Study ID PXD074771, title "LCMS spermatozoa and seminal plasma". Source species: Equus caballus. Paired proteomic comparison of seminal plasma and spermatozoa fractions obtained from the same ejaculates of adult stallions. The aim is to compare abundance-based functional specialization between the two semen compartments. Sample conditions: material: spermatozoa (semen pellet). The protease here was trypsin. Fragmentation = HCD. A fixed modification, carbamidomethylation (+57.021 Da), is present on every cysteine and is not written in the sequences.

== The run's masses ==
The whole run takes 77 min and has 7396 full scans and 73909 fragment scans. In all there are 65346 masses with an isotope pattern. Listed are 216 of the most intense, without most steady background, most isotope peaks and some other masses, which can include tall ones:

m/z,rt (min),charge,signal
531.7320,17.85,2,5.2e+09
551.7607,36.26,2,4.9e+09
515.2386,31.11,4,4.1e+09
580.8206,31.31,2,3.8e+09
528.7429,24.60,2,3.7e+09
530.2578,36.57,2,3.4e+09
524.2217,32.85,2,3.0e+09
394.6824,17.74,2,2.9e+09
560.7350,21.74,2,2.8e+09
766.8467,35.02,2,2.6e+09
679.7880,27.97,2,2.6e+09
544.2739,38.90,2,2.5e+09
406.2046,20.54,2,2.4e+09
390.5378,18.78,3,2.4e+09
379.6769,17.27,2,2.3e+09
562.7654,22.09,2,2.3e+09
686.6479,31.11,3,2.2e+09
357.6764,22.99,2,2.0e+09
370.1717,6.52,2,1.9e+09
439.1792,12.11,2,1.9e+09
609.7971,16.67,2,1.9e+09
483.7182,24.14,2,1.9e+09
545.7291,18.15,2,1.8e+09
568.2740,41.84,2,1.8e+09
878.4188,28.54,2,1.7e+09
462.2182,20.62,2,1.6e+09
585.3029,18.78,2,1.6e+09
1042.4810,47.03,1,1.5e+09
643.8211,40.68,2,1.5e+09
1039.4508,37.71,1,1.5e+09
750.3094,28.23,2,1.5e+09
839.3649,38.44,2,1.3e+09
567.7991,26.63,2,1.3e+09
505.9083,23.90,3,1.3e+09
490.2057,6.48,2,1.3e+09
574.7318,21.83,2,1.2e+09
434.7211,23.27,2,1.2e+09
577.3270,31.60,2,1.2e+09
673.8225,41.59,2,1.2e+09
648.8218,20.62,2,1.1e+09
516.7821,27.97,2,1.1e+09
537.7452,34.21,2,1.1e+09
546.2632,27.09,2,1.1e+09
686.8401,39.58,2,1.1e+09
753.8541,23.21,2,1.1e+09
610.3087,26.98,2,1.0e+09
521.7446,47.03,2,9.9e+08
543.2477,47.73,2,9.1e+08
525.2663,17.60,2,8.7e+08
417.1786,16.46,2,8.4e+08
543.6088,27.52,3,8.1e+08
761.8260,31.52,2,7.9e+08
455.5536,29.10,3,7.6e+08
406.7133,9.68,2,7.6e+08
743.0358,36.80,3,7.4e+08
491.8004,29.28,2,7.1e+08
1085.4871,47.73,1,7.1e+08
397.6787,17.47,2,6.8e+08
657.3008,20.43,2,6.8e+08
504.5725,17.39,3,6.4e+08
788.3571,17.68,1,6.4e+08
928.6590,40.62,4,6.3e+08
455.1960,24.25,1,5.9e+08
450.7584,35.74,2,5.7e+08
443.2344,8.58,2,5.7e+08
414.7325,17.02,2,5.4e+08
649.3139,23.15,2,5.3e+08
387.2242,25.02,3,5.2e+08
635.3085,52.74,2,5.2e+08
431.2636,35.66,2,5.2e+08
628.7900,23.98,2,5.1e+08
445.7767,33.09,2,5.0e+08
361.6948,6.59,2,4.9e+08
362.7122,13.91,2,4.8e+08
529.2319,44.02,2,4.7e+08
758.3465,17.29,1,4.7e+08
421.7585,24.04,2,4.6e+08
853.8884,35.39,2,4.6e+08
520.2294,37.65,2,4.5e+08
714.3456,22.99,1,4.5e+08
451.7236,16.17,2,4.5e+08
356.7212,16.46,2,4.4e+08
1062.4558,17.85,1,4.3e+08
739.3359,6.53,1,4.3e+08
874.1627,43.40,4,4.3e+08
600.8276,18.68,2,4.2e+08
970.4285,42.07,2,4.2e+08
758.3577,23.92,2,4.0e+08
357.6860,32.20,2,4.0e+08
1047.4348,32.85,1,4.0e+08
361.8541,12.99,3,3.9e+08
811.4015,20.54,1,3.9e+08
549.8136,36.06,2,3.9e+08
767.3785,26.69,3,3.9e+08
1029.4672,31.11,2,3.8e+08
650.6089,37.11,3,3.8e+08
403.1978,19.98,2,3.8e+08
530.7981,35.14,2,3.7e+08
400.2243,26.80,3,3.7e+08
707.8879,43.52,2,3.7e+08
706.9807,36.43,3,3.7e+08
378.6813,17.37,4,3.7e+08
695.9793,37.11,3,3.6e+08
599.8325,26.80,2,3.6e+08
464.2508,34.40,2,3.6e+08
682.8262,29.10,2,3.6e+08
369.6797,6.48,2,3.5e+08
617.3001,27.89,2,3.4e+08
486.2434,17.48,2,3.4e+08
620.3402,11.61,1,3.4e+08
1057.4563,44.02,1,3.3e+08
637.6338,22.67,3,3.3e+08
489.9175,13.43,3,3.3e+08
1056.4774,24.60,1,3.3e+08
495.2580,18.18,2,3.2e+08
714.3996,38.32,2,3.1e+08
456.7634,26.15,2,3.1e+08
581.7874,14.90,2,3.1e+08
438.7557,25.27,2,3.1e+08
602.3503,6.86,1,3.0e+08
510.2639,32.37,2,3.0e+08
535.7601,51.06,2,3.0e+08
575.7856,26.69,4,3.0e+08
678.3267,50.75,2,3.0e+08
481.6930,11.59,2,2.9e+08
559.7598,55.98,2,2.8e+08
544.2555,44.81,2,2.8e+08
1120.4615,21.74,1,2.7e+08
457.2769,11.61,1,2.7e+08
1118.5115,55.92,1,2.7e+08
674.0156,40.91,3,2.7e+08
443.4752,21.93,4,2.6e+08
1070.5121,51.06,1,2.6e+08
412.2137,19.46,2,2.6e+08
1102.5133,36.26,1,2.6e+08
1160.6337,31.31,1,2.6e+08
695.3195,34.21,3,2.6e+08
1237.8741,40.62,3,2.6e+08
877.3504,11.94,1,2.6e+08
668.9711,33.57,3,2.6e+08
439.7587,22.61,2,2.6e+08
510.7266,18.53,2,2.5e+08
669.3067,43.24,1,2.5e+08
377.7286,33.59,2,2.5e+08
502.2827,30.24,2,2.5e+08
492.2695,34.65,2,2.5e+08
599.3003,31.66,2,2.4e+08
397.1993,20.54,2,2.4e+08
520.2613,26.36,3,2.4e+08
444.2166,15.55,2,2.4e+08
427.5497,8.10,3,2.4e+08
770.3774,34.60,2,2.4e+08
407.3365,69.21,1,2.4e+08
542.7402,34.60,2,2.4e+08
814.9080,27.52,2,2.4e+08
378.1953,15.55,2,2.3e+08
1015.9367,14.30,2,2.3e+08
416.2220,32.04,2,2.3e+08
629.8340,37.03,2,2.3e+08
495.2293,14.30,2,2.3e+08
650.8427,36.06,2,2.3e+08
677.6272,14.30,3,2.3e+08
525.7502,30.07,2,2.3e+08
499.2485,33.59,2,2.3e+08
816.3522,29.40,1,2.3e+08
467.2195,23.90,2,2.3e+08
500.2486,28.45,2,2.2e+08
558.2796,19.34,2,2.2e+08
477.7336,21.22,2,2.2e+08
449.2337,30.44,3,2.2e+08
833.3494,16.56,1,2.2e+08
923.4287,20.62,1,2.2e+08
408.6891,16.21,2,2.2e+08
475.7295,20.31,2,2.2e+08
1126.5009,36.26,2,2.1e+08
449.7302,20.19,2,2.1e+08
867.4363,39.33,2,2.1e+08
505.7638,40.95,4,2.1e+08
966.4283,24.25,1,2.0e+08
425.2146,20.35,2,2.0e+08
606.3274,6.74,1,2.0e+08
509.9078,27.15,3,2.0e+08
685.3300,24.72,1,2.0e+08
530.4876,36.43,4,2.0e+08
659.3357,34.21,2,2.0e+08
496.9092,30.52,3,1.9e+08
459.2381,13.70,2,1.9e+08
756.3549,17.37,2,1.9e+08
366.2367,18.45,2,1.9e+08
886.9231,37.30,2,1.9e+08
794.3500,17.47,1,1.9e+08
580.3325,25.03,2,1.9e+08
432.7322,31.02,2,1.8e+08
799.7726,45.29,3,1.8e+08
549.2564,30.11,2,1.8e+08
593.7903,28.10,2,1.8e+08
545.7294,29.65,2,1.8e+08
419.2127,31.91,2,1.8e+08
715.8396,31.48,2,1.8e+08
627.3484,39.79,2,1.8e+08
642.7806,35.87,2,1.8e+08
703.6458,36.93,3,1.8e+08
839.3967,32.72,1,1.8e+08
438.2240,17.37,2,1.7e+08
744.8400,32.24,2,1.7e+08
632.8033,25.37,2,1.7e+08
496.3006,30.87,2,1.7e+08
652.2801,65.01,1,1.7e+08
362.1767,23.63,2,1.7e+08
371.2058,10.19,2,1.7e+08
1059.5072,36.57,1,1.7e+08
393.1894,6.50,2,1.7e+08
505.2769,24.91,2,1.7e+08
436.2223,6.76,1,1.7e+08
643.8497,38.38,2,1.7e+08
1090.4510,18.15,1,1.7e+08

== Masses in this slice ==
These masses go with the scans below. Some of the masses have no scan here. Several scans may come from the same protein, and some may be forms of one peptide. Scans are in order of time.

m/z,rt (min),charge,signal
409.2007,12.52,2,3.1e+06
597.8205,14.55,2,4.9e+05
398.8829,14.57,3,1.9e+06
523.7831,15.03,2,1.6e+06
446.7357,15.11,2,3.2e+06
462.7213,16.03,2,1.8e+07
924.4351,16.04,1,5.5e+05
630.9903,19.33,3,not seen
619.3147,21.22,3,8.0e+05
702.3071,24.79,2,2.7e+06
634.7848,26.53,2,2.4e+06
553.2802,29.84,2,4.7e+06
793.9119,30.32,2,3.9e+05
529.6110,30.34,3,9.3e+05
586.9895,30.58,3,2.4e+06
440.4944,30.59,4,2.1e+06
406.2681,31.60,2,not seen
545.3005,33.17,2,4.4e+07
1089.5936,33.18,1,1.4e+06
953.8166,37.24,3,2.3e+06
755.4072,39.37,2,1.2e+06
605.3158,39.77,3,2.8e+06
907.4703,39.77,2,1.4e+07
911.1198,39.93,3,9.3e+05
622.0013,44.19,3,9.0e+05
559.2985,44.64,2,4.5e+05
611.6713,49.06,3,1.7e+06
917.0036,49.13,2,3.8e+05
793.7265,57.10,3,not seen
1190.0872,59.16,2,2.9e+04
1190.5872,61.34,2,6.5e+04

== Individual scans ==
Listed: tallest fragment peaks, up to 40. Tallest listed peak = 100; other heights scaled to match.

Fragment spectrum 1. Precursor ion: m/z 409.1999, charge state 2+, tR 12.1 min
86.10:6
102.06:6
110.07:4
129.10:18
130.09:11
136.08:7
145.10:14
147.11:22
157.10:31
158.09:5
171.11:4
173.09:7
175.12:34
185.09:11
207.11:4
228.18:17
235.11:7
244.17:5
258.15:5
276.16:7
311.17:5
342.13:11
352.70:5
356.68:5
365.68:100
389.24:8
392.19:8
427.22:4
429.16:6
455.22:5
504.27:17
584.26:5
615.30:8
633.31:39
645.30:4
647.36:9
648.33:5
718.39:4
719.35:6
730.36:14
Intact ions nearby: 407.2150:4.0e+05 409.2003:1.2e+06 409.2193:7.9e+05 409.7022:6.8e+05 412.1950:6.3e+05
Fragment ions: immonium L/I at 86.10 | immonium E at 102.06 | y1-H2O at 129.10 | y1-NH3 at 130.09 | y1 at 147.11 | a2 at 157.10 | b2 at 185.09 | y2-H2O at 258.15 | y2 at 276.16 | PED internal at 342.13 | y6-H2O++ at 356.68 | y6++ at 365.68 | y3 at 389.24 | b4 at 429.16 | PEDI internal at 455.22 | y4 at 504.27 | y5-H2O at 615.30 | y5 at 633.31 | y6 at 730.36
Best hit: SPEDIEK
Probability correct: 99%

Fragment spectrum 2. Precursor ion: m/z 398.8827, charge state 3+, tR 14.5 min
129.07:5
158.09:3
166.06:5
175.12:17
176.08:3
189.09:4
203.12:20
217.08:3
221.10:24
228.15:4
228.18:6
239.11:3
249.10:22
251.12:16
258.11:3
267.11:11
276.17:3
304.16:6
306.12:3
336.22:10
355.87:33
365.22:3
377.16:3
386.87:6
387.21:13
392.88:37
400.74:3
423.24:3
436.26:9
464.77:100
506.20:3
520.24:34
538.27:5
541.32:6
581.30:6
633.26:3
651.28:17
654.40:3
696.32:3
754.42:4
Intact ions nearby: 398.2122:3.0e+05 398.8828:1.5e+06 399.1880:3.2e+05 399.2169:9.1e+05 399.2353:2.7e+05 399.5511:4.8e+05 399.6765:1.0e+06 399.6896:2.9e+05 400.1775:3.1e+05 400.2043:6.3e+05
Fragment ions: GA internal at 129.07 | y1-NH3 at 158.09 | y1 at 175.12 | a2 at 239.11 | b2-H2O at 249.10 | GAE internal at 258.11 | b2 at 267.11 | b3-H2O at 306.12 | y5++ at 336.22 | y9+++ at 355.87 | b4-H2O at 377.16 | p-H2O+++ at 392.88 | y6++ at 400.74 | y7++ at 436.26 | y8++ at 464.77 | b5-H2O at 506.20 | y4-NH3 at 541.32 | y5-NH3 at 654.40
Best hit: EHGAELNLRR
Probability correct: 99%

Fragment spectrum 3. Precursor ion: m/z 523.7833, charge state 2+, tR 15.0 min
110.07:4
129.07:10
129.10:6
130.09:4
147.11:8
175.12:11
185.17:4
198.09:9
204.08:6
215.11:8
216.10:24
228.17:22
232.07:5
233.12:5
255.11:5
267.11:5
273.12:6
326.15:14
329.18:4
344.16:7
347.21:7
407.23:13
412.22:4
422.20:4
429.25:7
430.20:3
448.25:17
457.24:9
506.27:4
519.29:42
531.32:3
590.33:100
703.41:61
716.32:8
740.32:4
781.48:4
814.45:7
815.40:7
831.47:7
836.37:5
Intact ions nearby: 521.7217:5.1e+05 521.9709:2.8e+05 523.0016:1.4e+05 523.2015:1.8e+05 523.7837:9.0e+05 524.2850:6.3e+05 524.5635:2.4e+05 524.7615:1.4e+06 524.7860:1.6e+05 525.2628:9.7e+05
Fragment ions: b2 at 129.07 | y1 at 175.12 | b3-H2O at 198.09 | b3 at 216.10 | GSQ-H2O internal at 255.11 | GSQ internal at 273.12 | b4-H2O at 326.15 | SQL internal at 329.18 | b4 at 344.16 | y3 at 347.21 | y8-H2O++ at 407.23 | a5 at 429.25 | y4 at 448.25 | b5 at 457.24 | y5 at 519.29 | y6 at 590.33 | y7 at 703.41 | y8-NH3 at 814.45 | y8 at 831.47
Best hit: AGSQLAATTAR
Probability correct: 99%

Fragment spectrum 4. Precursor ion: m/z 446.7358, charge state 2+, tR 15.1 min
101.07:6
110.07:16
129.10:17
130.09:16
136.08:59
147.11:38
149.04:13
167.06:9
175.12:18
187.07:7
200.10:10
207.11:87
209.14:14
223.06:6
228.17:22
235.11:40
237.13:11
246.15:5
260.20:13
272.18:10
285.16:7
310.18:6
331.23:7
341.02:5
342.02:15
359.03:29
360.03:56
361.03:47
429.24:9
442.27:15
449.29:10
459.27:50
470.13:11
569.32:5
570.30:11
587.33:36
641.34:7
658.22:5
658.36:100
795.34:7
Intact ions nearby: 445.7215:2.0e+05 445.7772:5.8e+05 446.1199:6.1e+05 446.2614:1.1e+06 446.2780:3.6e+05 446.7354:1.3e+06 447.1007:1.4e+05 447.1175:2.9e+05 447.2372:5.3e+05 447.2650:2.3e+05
Fragment ions: immonium Q at 101.07 | immonium Y at 136.08 | y1 at 175.12 | AQ internal at 200.10 | a2 at 207.11 | b2 at 235.11 | y4 at 459.27 | y5-NH3 at 570.30 | y5 at 587.33 | y6-NH3 at 641.34 | y6 at 658.36
Best hit: AYAQGINR
Probability correct: 99%

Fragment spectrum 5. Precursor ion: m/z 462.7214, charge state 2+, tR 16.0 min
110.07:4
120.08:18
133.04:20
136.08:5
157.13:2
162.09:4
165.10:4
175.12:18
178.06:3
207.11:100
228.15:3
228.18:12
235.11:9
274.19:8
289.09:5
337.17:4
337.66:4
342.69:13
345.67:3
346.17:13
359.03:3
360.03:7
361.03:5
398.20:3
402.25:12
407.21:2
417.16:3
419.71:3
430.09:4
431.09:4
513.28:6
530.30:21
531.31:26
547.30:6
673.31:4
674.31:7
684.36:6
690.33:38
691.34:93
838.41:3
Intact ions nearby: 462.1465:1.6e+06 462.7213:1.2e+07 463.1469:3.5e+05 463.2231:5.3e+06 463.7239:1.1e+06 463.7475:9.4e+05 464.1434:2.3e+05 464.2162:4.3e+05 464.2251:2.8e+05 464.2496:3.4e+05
Fragment ions: immonium F at 120.08 | immonium C(cam) at 133.04 | y1 at 175.12 | a2 at 207.11 | b2 at 235.11 | y2 at 274.19 | CQ internal at 289.09 | y5++ at 345.67 | y3 at 402.25 | CQQ internal at 417.16 | y4-NH3 at 513.28 | y4 at 530.30 | y5-NH3 at 673.31 | y5 at 690.33
Best hit: SFCQQVR
Probability correct: 99%

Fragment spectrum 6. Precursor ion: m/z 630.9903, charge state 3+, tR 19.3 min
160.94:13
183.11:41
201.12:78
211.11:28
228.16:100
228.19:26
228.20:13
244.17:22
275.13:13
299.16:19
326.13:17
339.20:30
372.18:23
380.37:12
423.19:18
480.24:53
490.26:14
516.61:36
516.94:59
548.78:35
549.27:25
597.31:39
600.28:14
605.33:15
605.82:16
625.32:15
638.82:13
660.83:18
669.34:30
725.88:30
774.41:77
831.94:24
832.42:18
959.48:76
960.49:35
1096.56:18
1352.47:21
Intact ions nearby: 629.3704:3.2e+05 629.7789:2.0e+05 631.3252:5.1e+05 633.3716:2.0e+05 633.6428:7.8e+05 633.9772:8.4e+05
Fragment ions: a2 at 201.12 | b2-H2O at 211.11 | y5++ at 299.16 | b3-H2O at 326.13 | HPH internal at 372.18 | b4-H2O at 423.19 | y8++ at 480.24 | y13+++ at 516.61 | y13+++ M+1 at 516.94 | y9++ at 548.78 | y5 at 597.31 | p-NH3+++ at 625.32 | b11-H2O++ at 638.82 | y11-NH3++ at 660.83 | y11++ at 669.34 | y12++ at 725.88 | y13++ at 774.41 | y14++ at 831.94 | y8 at 959.48
Best hit: EVDPLQIHPQHPHTSR
Probability correct: 90%

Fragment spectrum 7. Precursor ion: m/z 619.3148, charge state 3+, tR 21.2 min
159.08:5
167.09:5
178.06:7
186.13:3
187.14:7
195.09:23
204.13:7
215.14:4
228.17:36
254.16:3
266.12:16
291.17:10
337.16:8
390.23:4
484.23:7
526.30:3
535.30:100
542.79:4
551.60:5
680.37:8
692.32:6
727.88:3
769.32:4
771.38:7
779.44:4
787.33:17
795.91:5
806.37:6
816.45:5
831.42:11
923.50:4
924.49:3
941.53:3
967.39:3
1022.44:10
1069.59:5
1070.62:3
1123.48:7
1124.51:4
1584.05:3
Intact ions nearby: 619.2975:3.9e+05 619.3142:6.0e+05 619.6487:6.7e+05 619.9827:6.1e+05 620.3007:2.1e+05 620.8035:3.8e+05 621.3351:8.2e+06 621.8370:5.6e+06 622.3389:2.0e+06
Fragment ions: a2 at 167.09 | y2-H2O at 186.13 | b2 at 195.09 | y2 at 204.13 | PR internal at 254.16 | b3 at 266.12 | y3 at 291.17 | b4 at 337.16 | y4 at 390.23 | b5 at 484.23 | y10-H2O++ at 526.30 | y10++ at 535.30 | PRPTVE internal at 680.37 | b8-H2O at 769.32 | b8 at 787.33 | y15++ at 795.91 | y8 at 816.45 | y16++ at 831.42 | y10 at 1069.59
Best hit: GHAAFTSDPRPTVEVSGK
Probability correct: 99%

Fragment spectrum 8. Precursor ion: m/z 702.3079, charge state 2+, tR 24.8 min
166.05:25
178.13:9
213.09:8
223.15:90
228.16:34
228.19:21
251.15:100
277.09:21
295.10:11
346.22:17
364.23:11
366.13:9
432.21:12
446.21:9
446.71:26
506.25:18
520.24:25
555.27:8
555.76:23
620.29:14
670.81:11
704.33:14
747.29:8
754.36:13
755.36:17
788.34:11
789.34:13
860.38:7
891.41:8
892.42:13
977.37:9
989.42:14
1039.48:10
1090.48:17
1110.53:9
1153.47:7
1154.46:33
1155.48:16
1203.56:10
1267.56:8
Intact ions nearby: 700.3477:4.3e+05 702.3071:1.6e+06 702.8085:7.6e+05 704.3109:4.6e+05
Fragment ions: -
Best hit: unassigned

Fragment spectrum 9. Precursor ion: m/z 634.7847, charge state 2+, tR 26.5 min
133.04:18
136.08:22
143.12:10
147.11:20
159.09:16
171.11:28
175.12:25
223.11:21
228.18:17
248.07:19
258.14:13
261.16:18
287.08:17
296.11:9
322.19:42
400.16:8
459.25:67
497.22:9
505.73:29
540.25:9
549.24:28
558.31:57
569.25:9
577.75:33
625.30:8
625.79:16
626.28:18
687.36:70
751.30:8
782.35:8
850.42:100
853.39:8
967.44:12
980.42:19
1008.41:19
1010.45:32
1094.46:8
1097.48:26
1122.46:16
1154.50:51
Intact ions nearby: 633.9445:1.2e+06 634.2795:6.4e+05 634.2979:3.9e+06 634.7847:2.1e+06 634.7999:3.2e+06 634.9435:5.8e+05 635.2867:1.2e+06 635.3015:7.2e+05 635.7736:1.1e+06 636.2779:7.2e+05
Fragment ions: -
Best hit: no confident match

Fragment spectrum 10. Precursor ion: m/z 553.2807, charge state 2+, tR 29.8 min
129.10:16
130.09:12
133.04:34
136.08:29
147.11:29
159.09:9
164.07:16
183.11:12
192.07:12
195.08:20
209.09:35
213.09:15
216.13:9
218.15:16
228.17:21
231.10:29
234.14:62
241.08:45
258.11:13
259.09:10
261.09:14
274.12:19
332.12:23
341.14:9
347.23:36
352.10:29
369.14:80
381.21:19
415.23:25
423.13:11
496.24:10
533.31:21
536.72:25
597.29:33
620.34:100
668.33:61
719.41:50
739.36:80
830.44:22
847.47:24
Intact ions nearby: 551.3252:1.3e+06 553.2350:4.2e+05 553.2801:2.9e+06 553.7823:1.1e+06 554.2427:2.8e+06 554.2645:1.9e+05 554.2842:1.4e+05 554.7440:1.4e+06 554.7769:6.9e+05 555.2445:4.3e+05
Fragment ions: y1-H2O at 129.10 | y1-NH3 at 130.09 | y1 at 147.11 | immonium W at 159.09 | y2-H2O at 216.13 | a2 at 231.10 | y2 at 234.14 | b2-H2O at 241.08 | EQ internal at 258.11 | b2 at 259.09 | SW internal at 274.12 | y3 at 347.23 | b3-H2O at 369.14 | y7-H2O++ at 415.23 | y4 at 533.31 | y5 at 620.34 | y6 at 719.41 | y7-NH3 at 830.44 | y7 at 847.47
Best hit: EEQVSWLSK
Probability correct: 99%

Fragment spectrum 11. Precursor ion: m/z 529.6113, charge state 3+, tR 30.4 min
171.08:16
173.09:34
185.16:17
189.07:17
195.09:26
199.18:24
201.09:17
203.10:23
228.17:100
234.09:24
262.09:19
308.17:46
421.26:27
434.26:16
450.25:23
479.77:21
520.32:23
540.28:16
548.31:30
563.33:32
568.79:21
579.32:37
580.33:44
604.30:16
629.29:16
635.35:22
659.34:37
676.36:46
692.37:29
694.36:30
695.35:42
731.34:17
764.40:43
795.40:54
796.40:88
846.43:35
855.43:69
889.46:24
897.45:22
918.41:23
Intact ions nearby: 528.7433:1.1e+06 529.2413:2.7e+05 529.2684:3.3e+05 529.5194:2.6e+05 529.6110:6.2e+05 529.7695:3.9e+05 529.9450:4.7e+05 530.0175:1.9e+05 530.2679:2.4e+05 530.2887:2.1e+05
Fragment ions: b2 at 195.09 | b3 at 308.17 | b4 at 421.26 | y4 at 434.26 | b5 at 520.32 | y5 at 548.31 | b6 at 635.35 | y6-NH3 at 659.34 | y6 at 676.36 | b7 at 764.40
Best hit: GHILVDEFQNTSVK
Probability correct: 99%

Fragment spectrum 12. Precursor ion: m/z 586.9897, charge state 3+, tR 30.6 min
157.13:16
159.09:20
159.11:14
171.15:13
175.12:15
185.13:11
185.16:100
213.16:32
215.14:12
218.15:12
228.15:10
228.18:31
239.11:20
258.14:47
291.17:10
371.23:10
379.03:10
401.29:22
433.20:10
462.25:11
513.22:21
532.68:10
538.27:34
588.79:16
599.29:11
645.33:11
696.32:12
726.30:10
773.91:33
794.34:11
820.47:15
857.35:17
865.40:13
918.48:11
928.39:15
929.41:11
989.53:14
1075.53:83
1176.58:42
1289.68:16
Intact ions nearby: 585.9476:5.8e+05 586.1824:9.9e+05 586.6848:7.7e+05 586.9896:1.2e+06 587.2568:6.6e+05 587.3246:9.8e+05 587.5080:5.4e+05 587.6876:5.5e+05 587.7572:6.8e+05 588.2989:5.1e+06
Fragment ions: immonium W at 159.09 | a2 at 185.16 | b2 at 213.16 | IT internal at 215.14 | y2-H2O at 258.14 | SGII internal at 371.23 | y6++ at 433.20 | y8++ at 538.27 | y9++ at 588.79 | y4 at 599.29 | y10++ at 645.33 | y13++ at 773.91 | y6 at 865.40 | y8 at 1075.53 | y9 at 1176.58
Best hit: IVSGIITPIHEHWEK
Probability correct: 90%

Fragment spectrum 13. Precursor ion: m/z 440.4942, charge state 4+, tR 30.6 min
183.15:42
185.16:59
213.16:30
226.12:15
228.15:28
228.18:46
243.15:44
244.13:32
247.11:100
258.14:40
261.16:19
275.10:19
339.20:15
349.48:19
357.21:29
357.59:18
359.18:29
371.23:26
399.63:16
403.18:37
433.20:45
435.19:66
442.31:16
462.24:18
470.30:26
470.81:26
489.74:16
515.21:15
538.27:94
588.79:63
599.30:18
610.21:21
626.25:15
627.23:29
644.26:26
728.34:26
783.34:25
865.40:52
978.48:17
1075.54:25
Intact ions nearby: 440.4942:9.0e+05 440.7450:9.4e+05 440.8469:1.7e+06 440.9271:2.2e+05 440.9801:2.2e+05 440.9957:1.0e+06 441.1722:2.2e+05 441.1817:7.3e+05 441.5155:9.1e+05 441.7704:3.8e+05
Same neutral mass as scan 12, in a different charge state and at about the same time. The peaks in common include that scan's b2, y4, y6, y6++, y8, y8++ and y9++.
Fragment ions: a2 at 185.16 | b2 at 213.16 | VSG-H2O internal at 226.12 | VSG internal at 244.13 | y2-H2O at 258.14 | b4-H2O at 339.20 | b4 at 357.21 | y8+++ at 359.18 | SGII internal at 371.23 | y6++ at 433.20 | a5 at 442.31 | y3 at 462.24 | b5 at 470.30 | y7++ at 489.74 | y8++ at 538.27 | y9++ at 588.79 | y4 at 599.30 | y5 at 728.34 | y6 at 865.40 | y7 at 978.48 | y8 at 1075.54
Best hit: IVSGIITPIHEHWEK
Probability correct: 99%

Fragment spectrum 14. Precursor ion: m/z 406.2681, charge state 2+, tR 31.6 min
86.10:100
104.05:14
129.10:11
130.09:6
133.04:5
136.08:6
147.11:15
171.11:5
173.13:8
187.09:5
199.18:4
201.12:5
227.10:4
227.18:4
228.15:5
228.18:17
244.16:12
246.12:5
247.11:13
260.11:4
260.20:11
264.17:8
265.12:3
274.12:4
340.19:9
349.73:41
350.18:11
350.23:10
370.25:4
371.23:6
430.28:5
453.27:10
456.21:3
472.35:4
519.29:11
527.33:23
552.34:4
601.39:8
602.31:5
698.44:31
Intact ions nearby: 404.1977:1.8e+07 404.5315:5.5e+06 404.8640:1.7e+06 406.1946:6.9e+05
Fragment ions: immonium L/I at 86.10 | y1-H2O at 129.10 | y1-NH3 at 130.09 | y1 at 147.11 | LL-CO internal at 199.18 | PE internal at 227.10 | LL internal at 227.18 | b3 at 340.19 | y6++ at 349.73 | b4 at 453.27 | y4 at 472.35 | PELLV internal at 552.34 | y5 at 601.39 | y6 at 698.44
Best hit: IPELLVK
Probability correct: 95%

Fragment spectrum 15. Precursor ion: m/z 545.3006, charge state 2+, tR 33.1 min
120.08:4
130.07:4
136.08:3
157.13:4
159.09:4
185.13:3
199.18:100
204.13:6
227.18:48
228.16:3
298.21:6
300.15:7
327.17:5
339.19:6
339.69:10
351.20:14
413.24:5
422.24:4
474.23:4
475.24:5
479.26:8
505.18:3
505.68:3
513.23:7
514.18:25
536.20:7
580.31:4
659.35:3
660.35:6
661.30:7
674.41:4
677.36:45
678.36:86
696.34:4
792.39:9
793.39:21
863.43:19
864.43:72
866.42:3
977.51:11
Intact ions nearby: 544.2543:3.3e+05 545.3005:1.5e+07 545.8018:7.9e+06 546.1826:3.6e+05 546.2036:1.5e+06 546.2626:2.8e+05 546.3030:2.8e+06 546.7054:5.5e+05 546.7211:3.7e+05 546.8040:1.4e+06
Fragment ions: immonium F at 120.08 | LA-CO internal at 157.13 | LA internal at 185.13 | a2 at 199.18 | y2 at 204.13 | b2 at 227.18 | b3 at 298.21 | LAD internal at 300.15 | PTGA internal at 327.17 | y7++ at 339.19 | y3 at 351.20 | b4 at 413.24 | y4 at 422.24 | y5 at 479.26 | y6 at 580.31 | y7-H2O at 659.35 | y7 at 677.36 | y8 at 792.39 | y9 at 863.43
Best hit: LLADPTGAFGK
Probability correct: 99%

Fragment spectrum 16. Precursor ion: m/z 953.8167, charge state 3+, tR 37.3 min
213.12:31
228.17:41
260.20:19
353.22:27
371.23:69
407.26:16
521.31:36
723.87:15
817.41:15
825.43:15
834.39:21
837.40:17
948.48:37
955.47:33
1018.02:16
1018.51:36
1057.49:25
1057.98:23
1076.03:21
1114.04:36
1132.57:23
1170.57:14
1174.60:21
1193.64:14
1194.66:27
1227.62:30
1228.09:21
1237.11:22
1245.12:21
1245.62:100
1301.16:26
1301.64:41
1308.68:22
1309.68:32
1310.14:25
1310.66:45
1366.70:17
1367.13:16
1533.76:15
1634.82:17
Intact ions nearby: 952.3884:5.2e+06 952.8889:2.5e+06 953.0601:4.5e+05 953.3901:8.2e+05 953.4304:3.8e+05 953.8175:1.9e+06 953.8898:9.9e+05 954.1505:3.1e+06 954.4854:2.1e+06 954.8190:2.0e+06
Fragment ions: y2 at 260.20 | b3-H2O at 353.22 | b3 at 371.23 | y3 at 407.26 | y4 at 521.31 | y15++ at 817.41 | b7 at 825.43 | y20++ at 1018.02 | y20++ M+1 at 1018.51 | y11 at 1193.64 | y24++ at 1245.12 | y12 at 1308.68 | b13-H2O at 1309.68 | b13-NH3 at 1310.66 | b15-H2O at 1533.76
Best hit: KIEPELDGSSAVTSHDSSTNGLINFIK
Probability correct: 90%

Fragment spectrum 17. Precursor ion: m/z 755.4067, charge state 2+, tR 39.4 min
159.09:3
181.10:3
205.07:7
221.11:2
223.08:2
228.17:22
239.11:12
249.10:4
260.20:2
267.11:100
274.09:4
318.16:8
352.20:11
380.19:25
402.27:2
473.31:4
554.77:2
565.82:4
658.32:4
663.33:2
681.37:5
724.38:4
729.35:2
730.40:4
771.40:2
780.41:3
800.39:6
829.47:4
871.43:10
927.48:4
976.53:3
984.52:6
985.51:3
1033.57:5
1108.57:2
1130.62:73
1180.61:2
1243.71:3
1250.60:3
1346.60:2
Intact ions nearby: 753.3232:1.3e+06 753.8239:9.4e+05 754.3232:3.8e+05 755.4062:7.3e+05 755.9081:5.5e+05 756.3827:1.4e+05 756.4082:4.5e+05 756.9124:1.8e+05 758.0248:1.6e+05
Fragment ions: a2 at 239.11 | b2-H2O at 249.10 | y2 at 260.20 | b2 at 267.11 | a3 at 352.20 | b3 at 380.19 | y4 at 402.27 | y5 at 473.31 | b10++ at 554.77 | y11++ at 565.82 | b6-H2O at 663.33 | y7 at 730.40 | b7 at 780.41 | y8 at 829.47 | y9 at 976.53 | y10 at 1033.57 | y11 at 1130.62 | y12 at 1243.71 | b12 at 1250.60
Best hit: (+27.99)-THLPGFVEQAAALK
Probability correct: 80%
Alternative assignments: T(+27.99)HLPGFVEQAAALK [5%]
The doubt is over which residue is modified.

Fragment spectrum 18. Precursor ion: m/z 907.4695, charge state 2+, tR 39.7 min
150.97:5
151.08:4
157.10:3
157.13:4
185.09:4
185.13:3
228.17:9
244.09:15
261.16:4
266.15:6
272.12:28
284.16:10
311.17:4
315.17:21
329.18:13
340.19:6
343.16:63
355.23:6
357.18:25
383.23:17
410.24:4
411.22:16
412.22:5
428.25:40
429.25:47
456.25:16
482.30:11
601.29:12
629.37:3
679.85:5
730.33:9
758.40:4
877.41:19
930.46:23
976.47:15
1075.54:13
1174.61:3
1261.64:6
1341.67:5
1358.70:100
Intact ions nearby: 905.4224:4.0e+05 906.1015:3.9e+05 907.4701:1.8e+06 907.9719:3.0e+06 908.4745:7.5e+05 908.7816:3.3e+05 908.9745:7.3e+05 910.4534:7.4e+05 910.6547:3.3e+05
Fragment ions: b2 at 157.10 | AI-CO internal at 157.13 | PS internal at 185.09 | AI internal at 185.13 | GDA internal at 244.09 | y2 at 261.16 | PSV-H2O internal at 266.15 | b3 at 272.12 | PSV internal at 284.16 | y3-NH3 at 315.17 | b4 at 343.16 | GDAI internal at 357.18 | PSVV internal at 383.23 | y4-NH3 at 412.22 | a5 at 428.25 | y4 at 429.25 | b5 at 456.25 | PSVVV internal at 482.30 | y6 at 601.29 | PSVVVF internal at 629.37 | y13++ at 679.85 | y7 at 730.33 | y8 at 877.41 | y9 at 976.47 | y10 at 1075.54 | y11 at 1174.61 | y12 at 1261.64 | y13-NH3 at 1341.67 | y13 at 1358.70
Best hit: VGDAIPSVVVFEGDPANK
Probability correct: 99%

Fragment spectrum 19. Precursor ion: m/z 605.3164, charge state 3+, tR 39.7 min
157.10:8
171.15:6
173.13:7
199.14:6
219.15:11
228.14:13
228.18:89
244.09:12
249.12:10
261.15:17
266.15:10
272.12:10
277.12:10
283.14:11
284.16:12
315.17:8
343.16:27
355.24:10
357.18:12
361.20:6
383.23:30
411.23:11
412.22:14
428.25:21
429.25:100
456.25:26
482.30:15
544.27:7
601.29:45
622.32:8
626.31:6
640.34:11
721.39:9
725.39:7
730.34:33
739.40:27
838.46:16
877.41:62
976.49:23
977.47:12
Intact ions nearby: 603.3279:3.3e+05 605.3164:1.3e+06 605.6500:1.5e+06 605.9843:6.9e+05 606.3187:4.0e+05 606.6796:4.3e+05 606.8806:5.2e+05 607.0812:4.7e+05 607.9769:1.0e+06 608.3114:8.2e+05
Same neutral mass as scan 18, in a different charge state and at about the same time. Recurring here: scan 18's b4, b5, y2, y4, y6, y7, y8 and y9.
Fragment ions: b2 at 157.10 | VV-CO internal at 171.15 | VV internal at 199.14 | GDA internal at 244.09 | FE-CO internal at 249.12 | y2 at 261.15 | PSV-H2O internal at 266.15 | b3 at 272.12 | FE internal at 277.12 | PAN internal at 283.14 | PSV internal at 284.16 | y3-NH3 at 315.17 | b4 at 343.16 | GDAI internal at 357.18 | PSVV internal at 383.23 | y4-NH3 at 412.22 | a5 at 428.25 | y4 at 429.25 | b5 at 456.25 | PSVVV internal at 482.30 | y5 at 544.27 | y6 at 601.29 | b7-H2O at 622.32 | b7 at 640.34 | b8-H2O at 721.39 | y7 at 730.34 | b8 at 739.40 | b9 at 838.46 | y8 at 877.41 | y9 at 976.49
Best hit: VGDAIPSVVVFEGDPANK
Probability correct: 99%

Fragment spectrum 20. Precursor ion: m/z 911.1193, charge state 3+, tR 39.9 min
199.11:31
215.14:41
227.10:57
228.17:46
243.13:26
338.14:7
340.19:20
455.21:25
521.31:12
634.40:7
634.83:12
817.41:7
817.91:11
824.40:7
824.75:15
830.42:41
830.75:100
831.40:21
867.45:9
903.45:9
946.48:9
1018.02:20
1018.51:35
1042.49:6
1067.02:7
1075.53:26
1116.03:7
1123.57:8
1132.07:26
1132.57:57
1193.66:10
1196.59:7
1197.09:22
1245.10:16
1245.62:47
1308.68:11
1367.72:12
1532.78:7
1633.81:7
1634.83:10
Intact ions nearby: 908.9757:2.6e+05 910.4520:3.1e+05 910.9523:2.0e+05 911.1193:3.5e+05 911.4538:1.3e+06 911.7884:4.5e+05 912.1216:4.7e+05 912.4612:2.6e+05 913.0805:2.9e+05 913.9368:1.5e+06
Compared with scan 16, the neutral mass is about 128.09 Da lighter. Shared peaks include scan 16's y4, y11, y12, y15++, y20++ and y24++. Moved by the same mass: that scan's b3 to 243.13 (b2 here).
Fragment ions: a2 at 215.14 | b2 at 243.13 | b3 at 340.19 | y4 at 521.31 | y5 at 634.40 | y15++ at 817.41 | y15++ M+1 at 817.91 | y20++ at 1018.02 | y20++ M+1 at 1018.51 | y21-NH3++ at 1067.02 | y21++ at 1075.53 | y22-NH3++ at 1123.57 | y22++ at 1132.07 | y22++ M+1 at 1132.57 | y11 at 1193.66 | y23++ at 1196.59 | y24++ at 1245.10 | y12 at 1308.68 | y14 at 1532.78 | y15 at 1633.81 | y15 M+1 at 1634.83
Best hit: IEPELDGSSAVTSHDSSTNGLINFIK
Probability correct: 90%

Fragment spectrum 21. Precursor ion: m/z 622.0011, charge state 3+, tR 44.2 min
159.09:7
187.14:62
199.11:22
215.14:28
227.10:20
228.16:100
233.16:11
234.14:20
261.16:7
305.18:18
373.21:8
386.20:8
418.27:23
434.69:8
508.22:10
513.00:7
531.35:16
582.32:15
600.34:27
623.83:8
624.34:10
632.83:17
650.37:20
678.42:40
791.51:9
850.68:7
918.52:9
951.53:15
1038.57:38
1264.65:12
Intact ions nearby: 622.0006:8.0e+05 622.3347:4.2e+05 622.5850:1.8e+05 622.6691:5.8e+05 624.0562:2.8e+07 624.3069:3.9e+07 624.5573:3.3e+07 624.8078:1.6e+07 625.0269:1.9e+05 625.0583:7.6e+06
Fragment ions: a2 at 187.14 | PE-CO internal at 199.11 | b2 at 215.14 | PE internal at 227.10 | LF-CO internal at 233.16 | y2 at 234.14 | LF internal at 261.16 | y3 at 305.18 | b4 at 373.21 | ASLN internal at 386.20 | y4 at 418.27 | y5 at 531.35 | b6-H2O at 582.32 | b6 at 600.34 | y11-H2O++ at 623.83 | y11-H2O++ M+1 at 624.34 | y11++ at 632.83 | y6 at 678.42 | y7 at 791.51 | y8 at 951.53 | y9 at 1038.57 | y11 at 1264.65
Best hit: TLASLNPESCLFIIASK
Probability correct: 99%

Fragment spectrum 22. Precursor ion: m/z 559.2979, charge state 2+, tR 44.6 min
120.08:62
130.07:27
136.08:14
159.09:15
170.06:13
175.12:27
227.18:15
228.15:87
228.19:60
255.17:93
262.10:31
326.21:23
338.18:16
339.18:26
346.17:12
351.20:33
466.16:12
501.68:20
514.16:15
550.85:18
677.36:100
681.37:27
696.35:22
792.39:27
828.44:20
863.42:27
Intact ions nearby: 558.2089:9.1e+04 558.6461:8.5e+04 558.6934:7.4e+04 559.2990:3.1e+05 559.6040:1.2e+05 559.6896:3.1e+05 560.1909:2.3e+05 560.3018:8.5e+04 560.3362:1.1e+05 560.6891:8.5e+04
Relative to scan 15, the neutral mass is about 27.99 Da heavier. Recurring here: scan 15's y3, y7, y7++, y8 and y9. Moved by the same mass: scan 15's b2 to 255.17, b3 to 326.21.
Fragment ions: immonium F at 120.08 | a2 at 227.18 | b2 at 255.17 | b3 at 326.21 | y7++ at 339.18 | y3 at 351.20 | y7 at 677.36 | b7 at 696.35 | y8 at 792.39 | y9 at 863.42
Best hit: (+27.99)-LLADPTGAFGK
Probability correct: 85%
Alternative assignments: none of these [15%]

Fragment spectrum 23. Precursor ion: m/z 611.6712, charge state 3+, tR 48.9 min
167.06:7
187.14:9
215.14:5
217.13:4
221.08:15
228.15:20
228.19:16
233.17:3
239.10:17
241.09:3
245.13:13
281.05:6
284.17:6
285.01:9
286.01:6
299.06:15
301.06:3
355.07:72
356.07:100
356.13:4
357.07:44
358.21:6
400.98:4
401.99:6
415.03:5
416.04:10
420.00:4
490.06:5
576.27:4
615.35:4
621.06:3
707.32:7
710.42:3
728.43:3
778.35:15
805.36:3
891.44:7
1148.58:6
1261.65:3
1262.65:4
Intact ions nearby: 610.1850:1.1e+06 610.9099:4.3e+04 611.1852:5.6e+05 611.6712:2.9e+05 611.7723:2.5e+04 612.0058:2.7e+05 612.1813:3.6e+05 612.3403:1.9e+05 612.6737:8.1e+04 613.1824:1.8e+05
Fragment ions: a2 at 187.14 | b2 at 215.14 | y2 at 284.17 | y4 at 576.27 | y5 at 707.32 | y6 at 778.35 | y7 at 891.44 | y10 at 1148.58 | y11 at 1261.65 | y11 M+1 at 1262.65
Best hit: LTPFILGSLIAMYEHK
Probability correct: 90%

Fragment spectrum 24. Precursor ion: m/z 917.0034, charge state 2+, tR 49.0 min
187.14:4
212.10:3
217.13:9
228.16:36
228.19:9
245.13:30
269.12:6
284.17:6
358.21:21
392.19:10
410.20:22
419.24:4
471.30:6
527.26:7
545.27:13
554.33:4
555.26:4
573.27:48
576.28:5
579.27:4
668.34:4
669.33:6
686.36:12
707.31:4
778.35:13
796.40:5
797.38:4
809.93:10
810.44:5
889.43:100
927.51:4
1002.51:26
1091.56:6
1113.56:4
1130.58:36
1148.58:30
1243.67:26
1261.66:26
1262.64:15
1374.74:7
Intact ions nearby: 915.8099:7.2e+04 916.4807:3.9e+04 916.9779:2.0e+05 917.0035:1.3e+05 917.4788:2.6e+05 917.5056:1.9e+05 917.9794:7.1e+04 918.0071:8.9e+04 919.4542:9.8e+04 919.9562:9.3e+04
The same neutral mass as scan 23, in a different charge state and at about the same time. Shared peaks include that scan's y2, y4, y5, y6, y10 and y11.
Fragment ions: a2 at 187.14 | y2 at 284.17 | PFI internal at 358.21 | PFIL internal at 471.30 | b5-H2O at 554.33 | y4 at 576.28 | y5 at 707.31 | y6 at 778.35 | y14++ at 809.93 | y9 at 1091.56 | y10-H2O at 1130.58 | y10 at 1148.58 | y11-H2O at 1243.67 | y11 at 1261.66 | y12 at 1374.74
Best hit: LTPFILGSLIAMYEHK
Probability correct: 99%

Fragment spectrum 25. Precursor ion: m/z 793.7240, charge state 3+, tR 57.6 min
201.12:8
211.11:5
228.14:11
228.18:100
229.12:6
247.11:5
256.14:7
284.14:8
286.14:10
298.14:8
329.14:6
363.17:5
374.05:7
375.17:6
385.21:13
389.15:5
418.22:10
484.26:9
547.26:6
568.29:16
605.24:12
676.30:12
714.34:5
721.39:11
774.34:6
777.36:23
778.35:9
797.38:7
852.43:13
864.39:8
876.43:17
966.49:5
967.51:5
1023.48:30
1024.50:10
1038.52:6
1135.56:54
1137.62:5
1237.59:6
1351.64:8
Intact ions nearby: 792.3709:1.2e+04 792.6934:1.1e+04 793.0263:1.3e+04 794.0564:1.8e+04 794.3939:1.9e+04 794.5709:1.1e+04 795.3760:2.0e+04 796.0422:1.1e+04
Fragment ions: b3 at 286.14 | VND internal at 329.14 | CLT internal at 375.17 | b4 at 385.21 | y3 at 418.22 | y4 at 547.26 | y5 at 676.30 | y6 at 777.36 | y7 at 876.43 | y8 at 1023.48 | y18-H2O++ at 1038.52 | y10 at 1237.59 | y11 at 1351.64
Best hit: GVEVVACLTVNDVFVTEEWGR
Probability correct: 99%

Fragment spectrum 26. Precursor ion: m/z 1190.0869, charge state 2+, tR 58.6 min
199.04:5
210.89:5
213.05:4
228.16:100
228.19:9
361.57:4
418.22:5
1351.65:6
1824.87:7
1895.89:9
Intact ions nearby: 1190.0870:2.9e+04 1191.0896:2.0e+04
Fragment ions: y3 at 418.22 | y11 at 1351.65 | y15 at 1824.87 | y16 at 1895.89
Best hit: GVEVVACLTVNDVFVTEEWGR
Probability correct: 60%
Alternative assignments: none of these [40%]

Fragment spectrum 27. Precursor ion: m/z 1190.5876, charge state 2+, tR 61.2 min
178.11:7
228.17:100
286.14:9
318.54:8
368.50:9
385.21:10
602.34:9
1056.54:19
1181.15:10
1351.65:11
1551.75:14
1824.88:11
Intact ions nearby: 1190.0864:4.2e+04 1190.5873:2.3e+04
Fragment ions: b3 at 286.14 | b4 at 385.21 | y11 at 1351.65 | y13 at 1551.75 | y15 at 1824.88
Best hit: GVEVVACLTVNDVFVTEEWGR with an M+1 precursor
Probability correct: 90%

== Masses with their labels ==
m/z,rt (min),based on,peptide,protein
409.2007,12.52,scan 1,SPEDIEK,GPI
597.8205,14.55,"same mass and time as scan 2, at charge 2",EHGAELNLRR,GPI
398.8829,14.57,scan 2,EHGAELNLRR,GPI
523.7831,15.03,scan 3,AGSQLAATTAR,FUNDC2
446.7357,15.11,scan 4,AYAQGINR,Citrate synthase (F6XMS1)
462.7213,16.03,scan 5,SFCQQVR,GPI
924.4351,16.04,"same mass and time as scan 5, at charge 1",SFCQQVR,GPI
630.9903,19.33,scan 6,EVDPLQIHPQHPHTSR,PSMF1
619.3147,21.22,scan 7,GHAAFTSDPRPTVEVSGK,GSR
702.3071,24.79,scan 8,unlabelled,-
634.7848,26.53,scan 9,unlabelled,-
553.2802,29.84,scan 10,EEQVSWLSK,Citrate synthase (F6XMS1)
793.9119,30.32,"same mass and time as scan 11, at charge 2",GHILVDEFQNTSVK,GSR
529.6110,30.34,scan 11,GHILVDEFQNTSVK,GSR
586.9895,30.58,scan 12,IVSGIITPIHEHWEK,PSMF1
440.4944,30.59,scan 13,IVSGIITPIHEHWEK,PSMF1
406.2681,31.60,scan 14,IPELLVK,SERPINB1
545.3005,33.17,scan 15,LLADPTGAFGK,Peroxiredoxin-5 (A0A9L0TGT9)
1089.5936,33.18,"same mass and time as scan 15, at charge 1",LLADPTGAFGK,Peroxiredoxin-5 (A0A9L0TGT9)
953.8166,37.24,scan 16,KIEPELDGSSAVTSHDSSTNGLINFIK,GPI
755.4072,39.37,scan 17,(+27.99)-THLPGFVEQAAALK (site uncertain),Peroxiredoxin-5 (A0A9L0TGT9)
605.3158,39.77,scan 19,VGDAIPSVVVFEGDPANK,Peroxiredoxin-5 (A0A9L0TGT9)
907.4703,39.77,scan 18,VGDAIPSVVVFEGDPANK,Peroxiredoxin-5 (A0A9L0TGT9)
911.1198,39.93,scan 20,IEPELDGSSAVTSHDSSTNGLINFIK,GPI
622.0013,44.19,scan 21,TLASLNPESCLFIIASK,GPI
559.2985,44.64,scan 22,(+27.99)-LLADPTGAFGK,Peroxiredoxin-5 (A0A9L0TGT9)
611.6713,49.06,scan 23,LTPFILGSLIAMYEHK,GPI
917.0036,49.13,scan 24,LTPFILGSLIAMYEHK,GPI
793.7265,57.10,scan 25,GVEVVACLTVNDVFVTEEWGR,Peroxiredoxin-5 (A0A9L0TGT9)
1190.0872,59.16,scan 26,GVEVVACLTVNDVFVTEEWGR (uncertain),"Peroxiredoxin-5 (A0A9L0TGT9), if the peptide is right"
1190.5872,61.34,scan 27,GVEVVACLTVNDVFVTEEWGR with an M+1 precursor,Peroxiredoxin-5 (A0A9L0TGT9)

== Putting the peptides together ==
- Scans 1, 2, 5, 16, 20, 21, 23 and 24: 7 peptides of Glucose-6-phosphate isomerase (GPI, A0A9L0SXU9). These scans cover residues 107-116, 219-225, 283-299, 543-549, 570-585 and 612-638 of its 646 residues.
- Scans 4 and 10: 2 peptides of Citrate synthase (CS, F6XMS1). These scans cover residues 131-139 and 184-191 of its 436 residues.
- Scans 6, 12 and 13: 2 peptides of Proteasome inhibitor PI31 subunit (PSMF1, F6YY33). These scans cover residues 141-155 and 172-187 of its 278 residues.
- Scans 7 and 11: 2 peptides of Glutathione reductase (GSR, F7DTP2). These scans cover residues 272-289 and 455-468 of its 622 residues.
- Scans 15, 17, 18, 19, 22, 25 and 27: 4 peptides of Peroxiredoxin-5 (A0A9L0TGT9). These scans cover residues 88-105, 133-146, 149-169 and 179-189 of its 244 residues. Scan 26 may belong here too.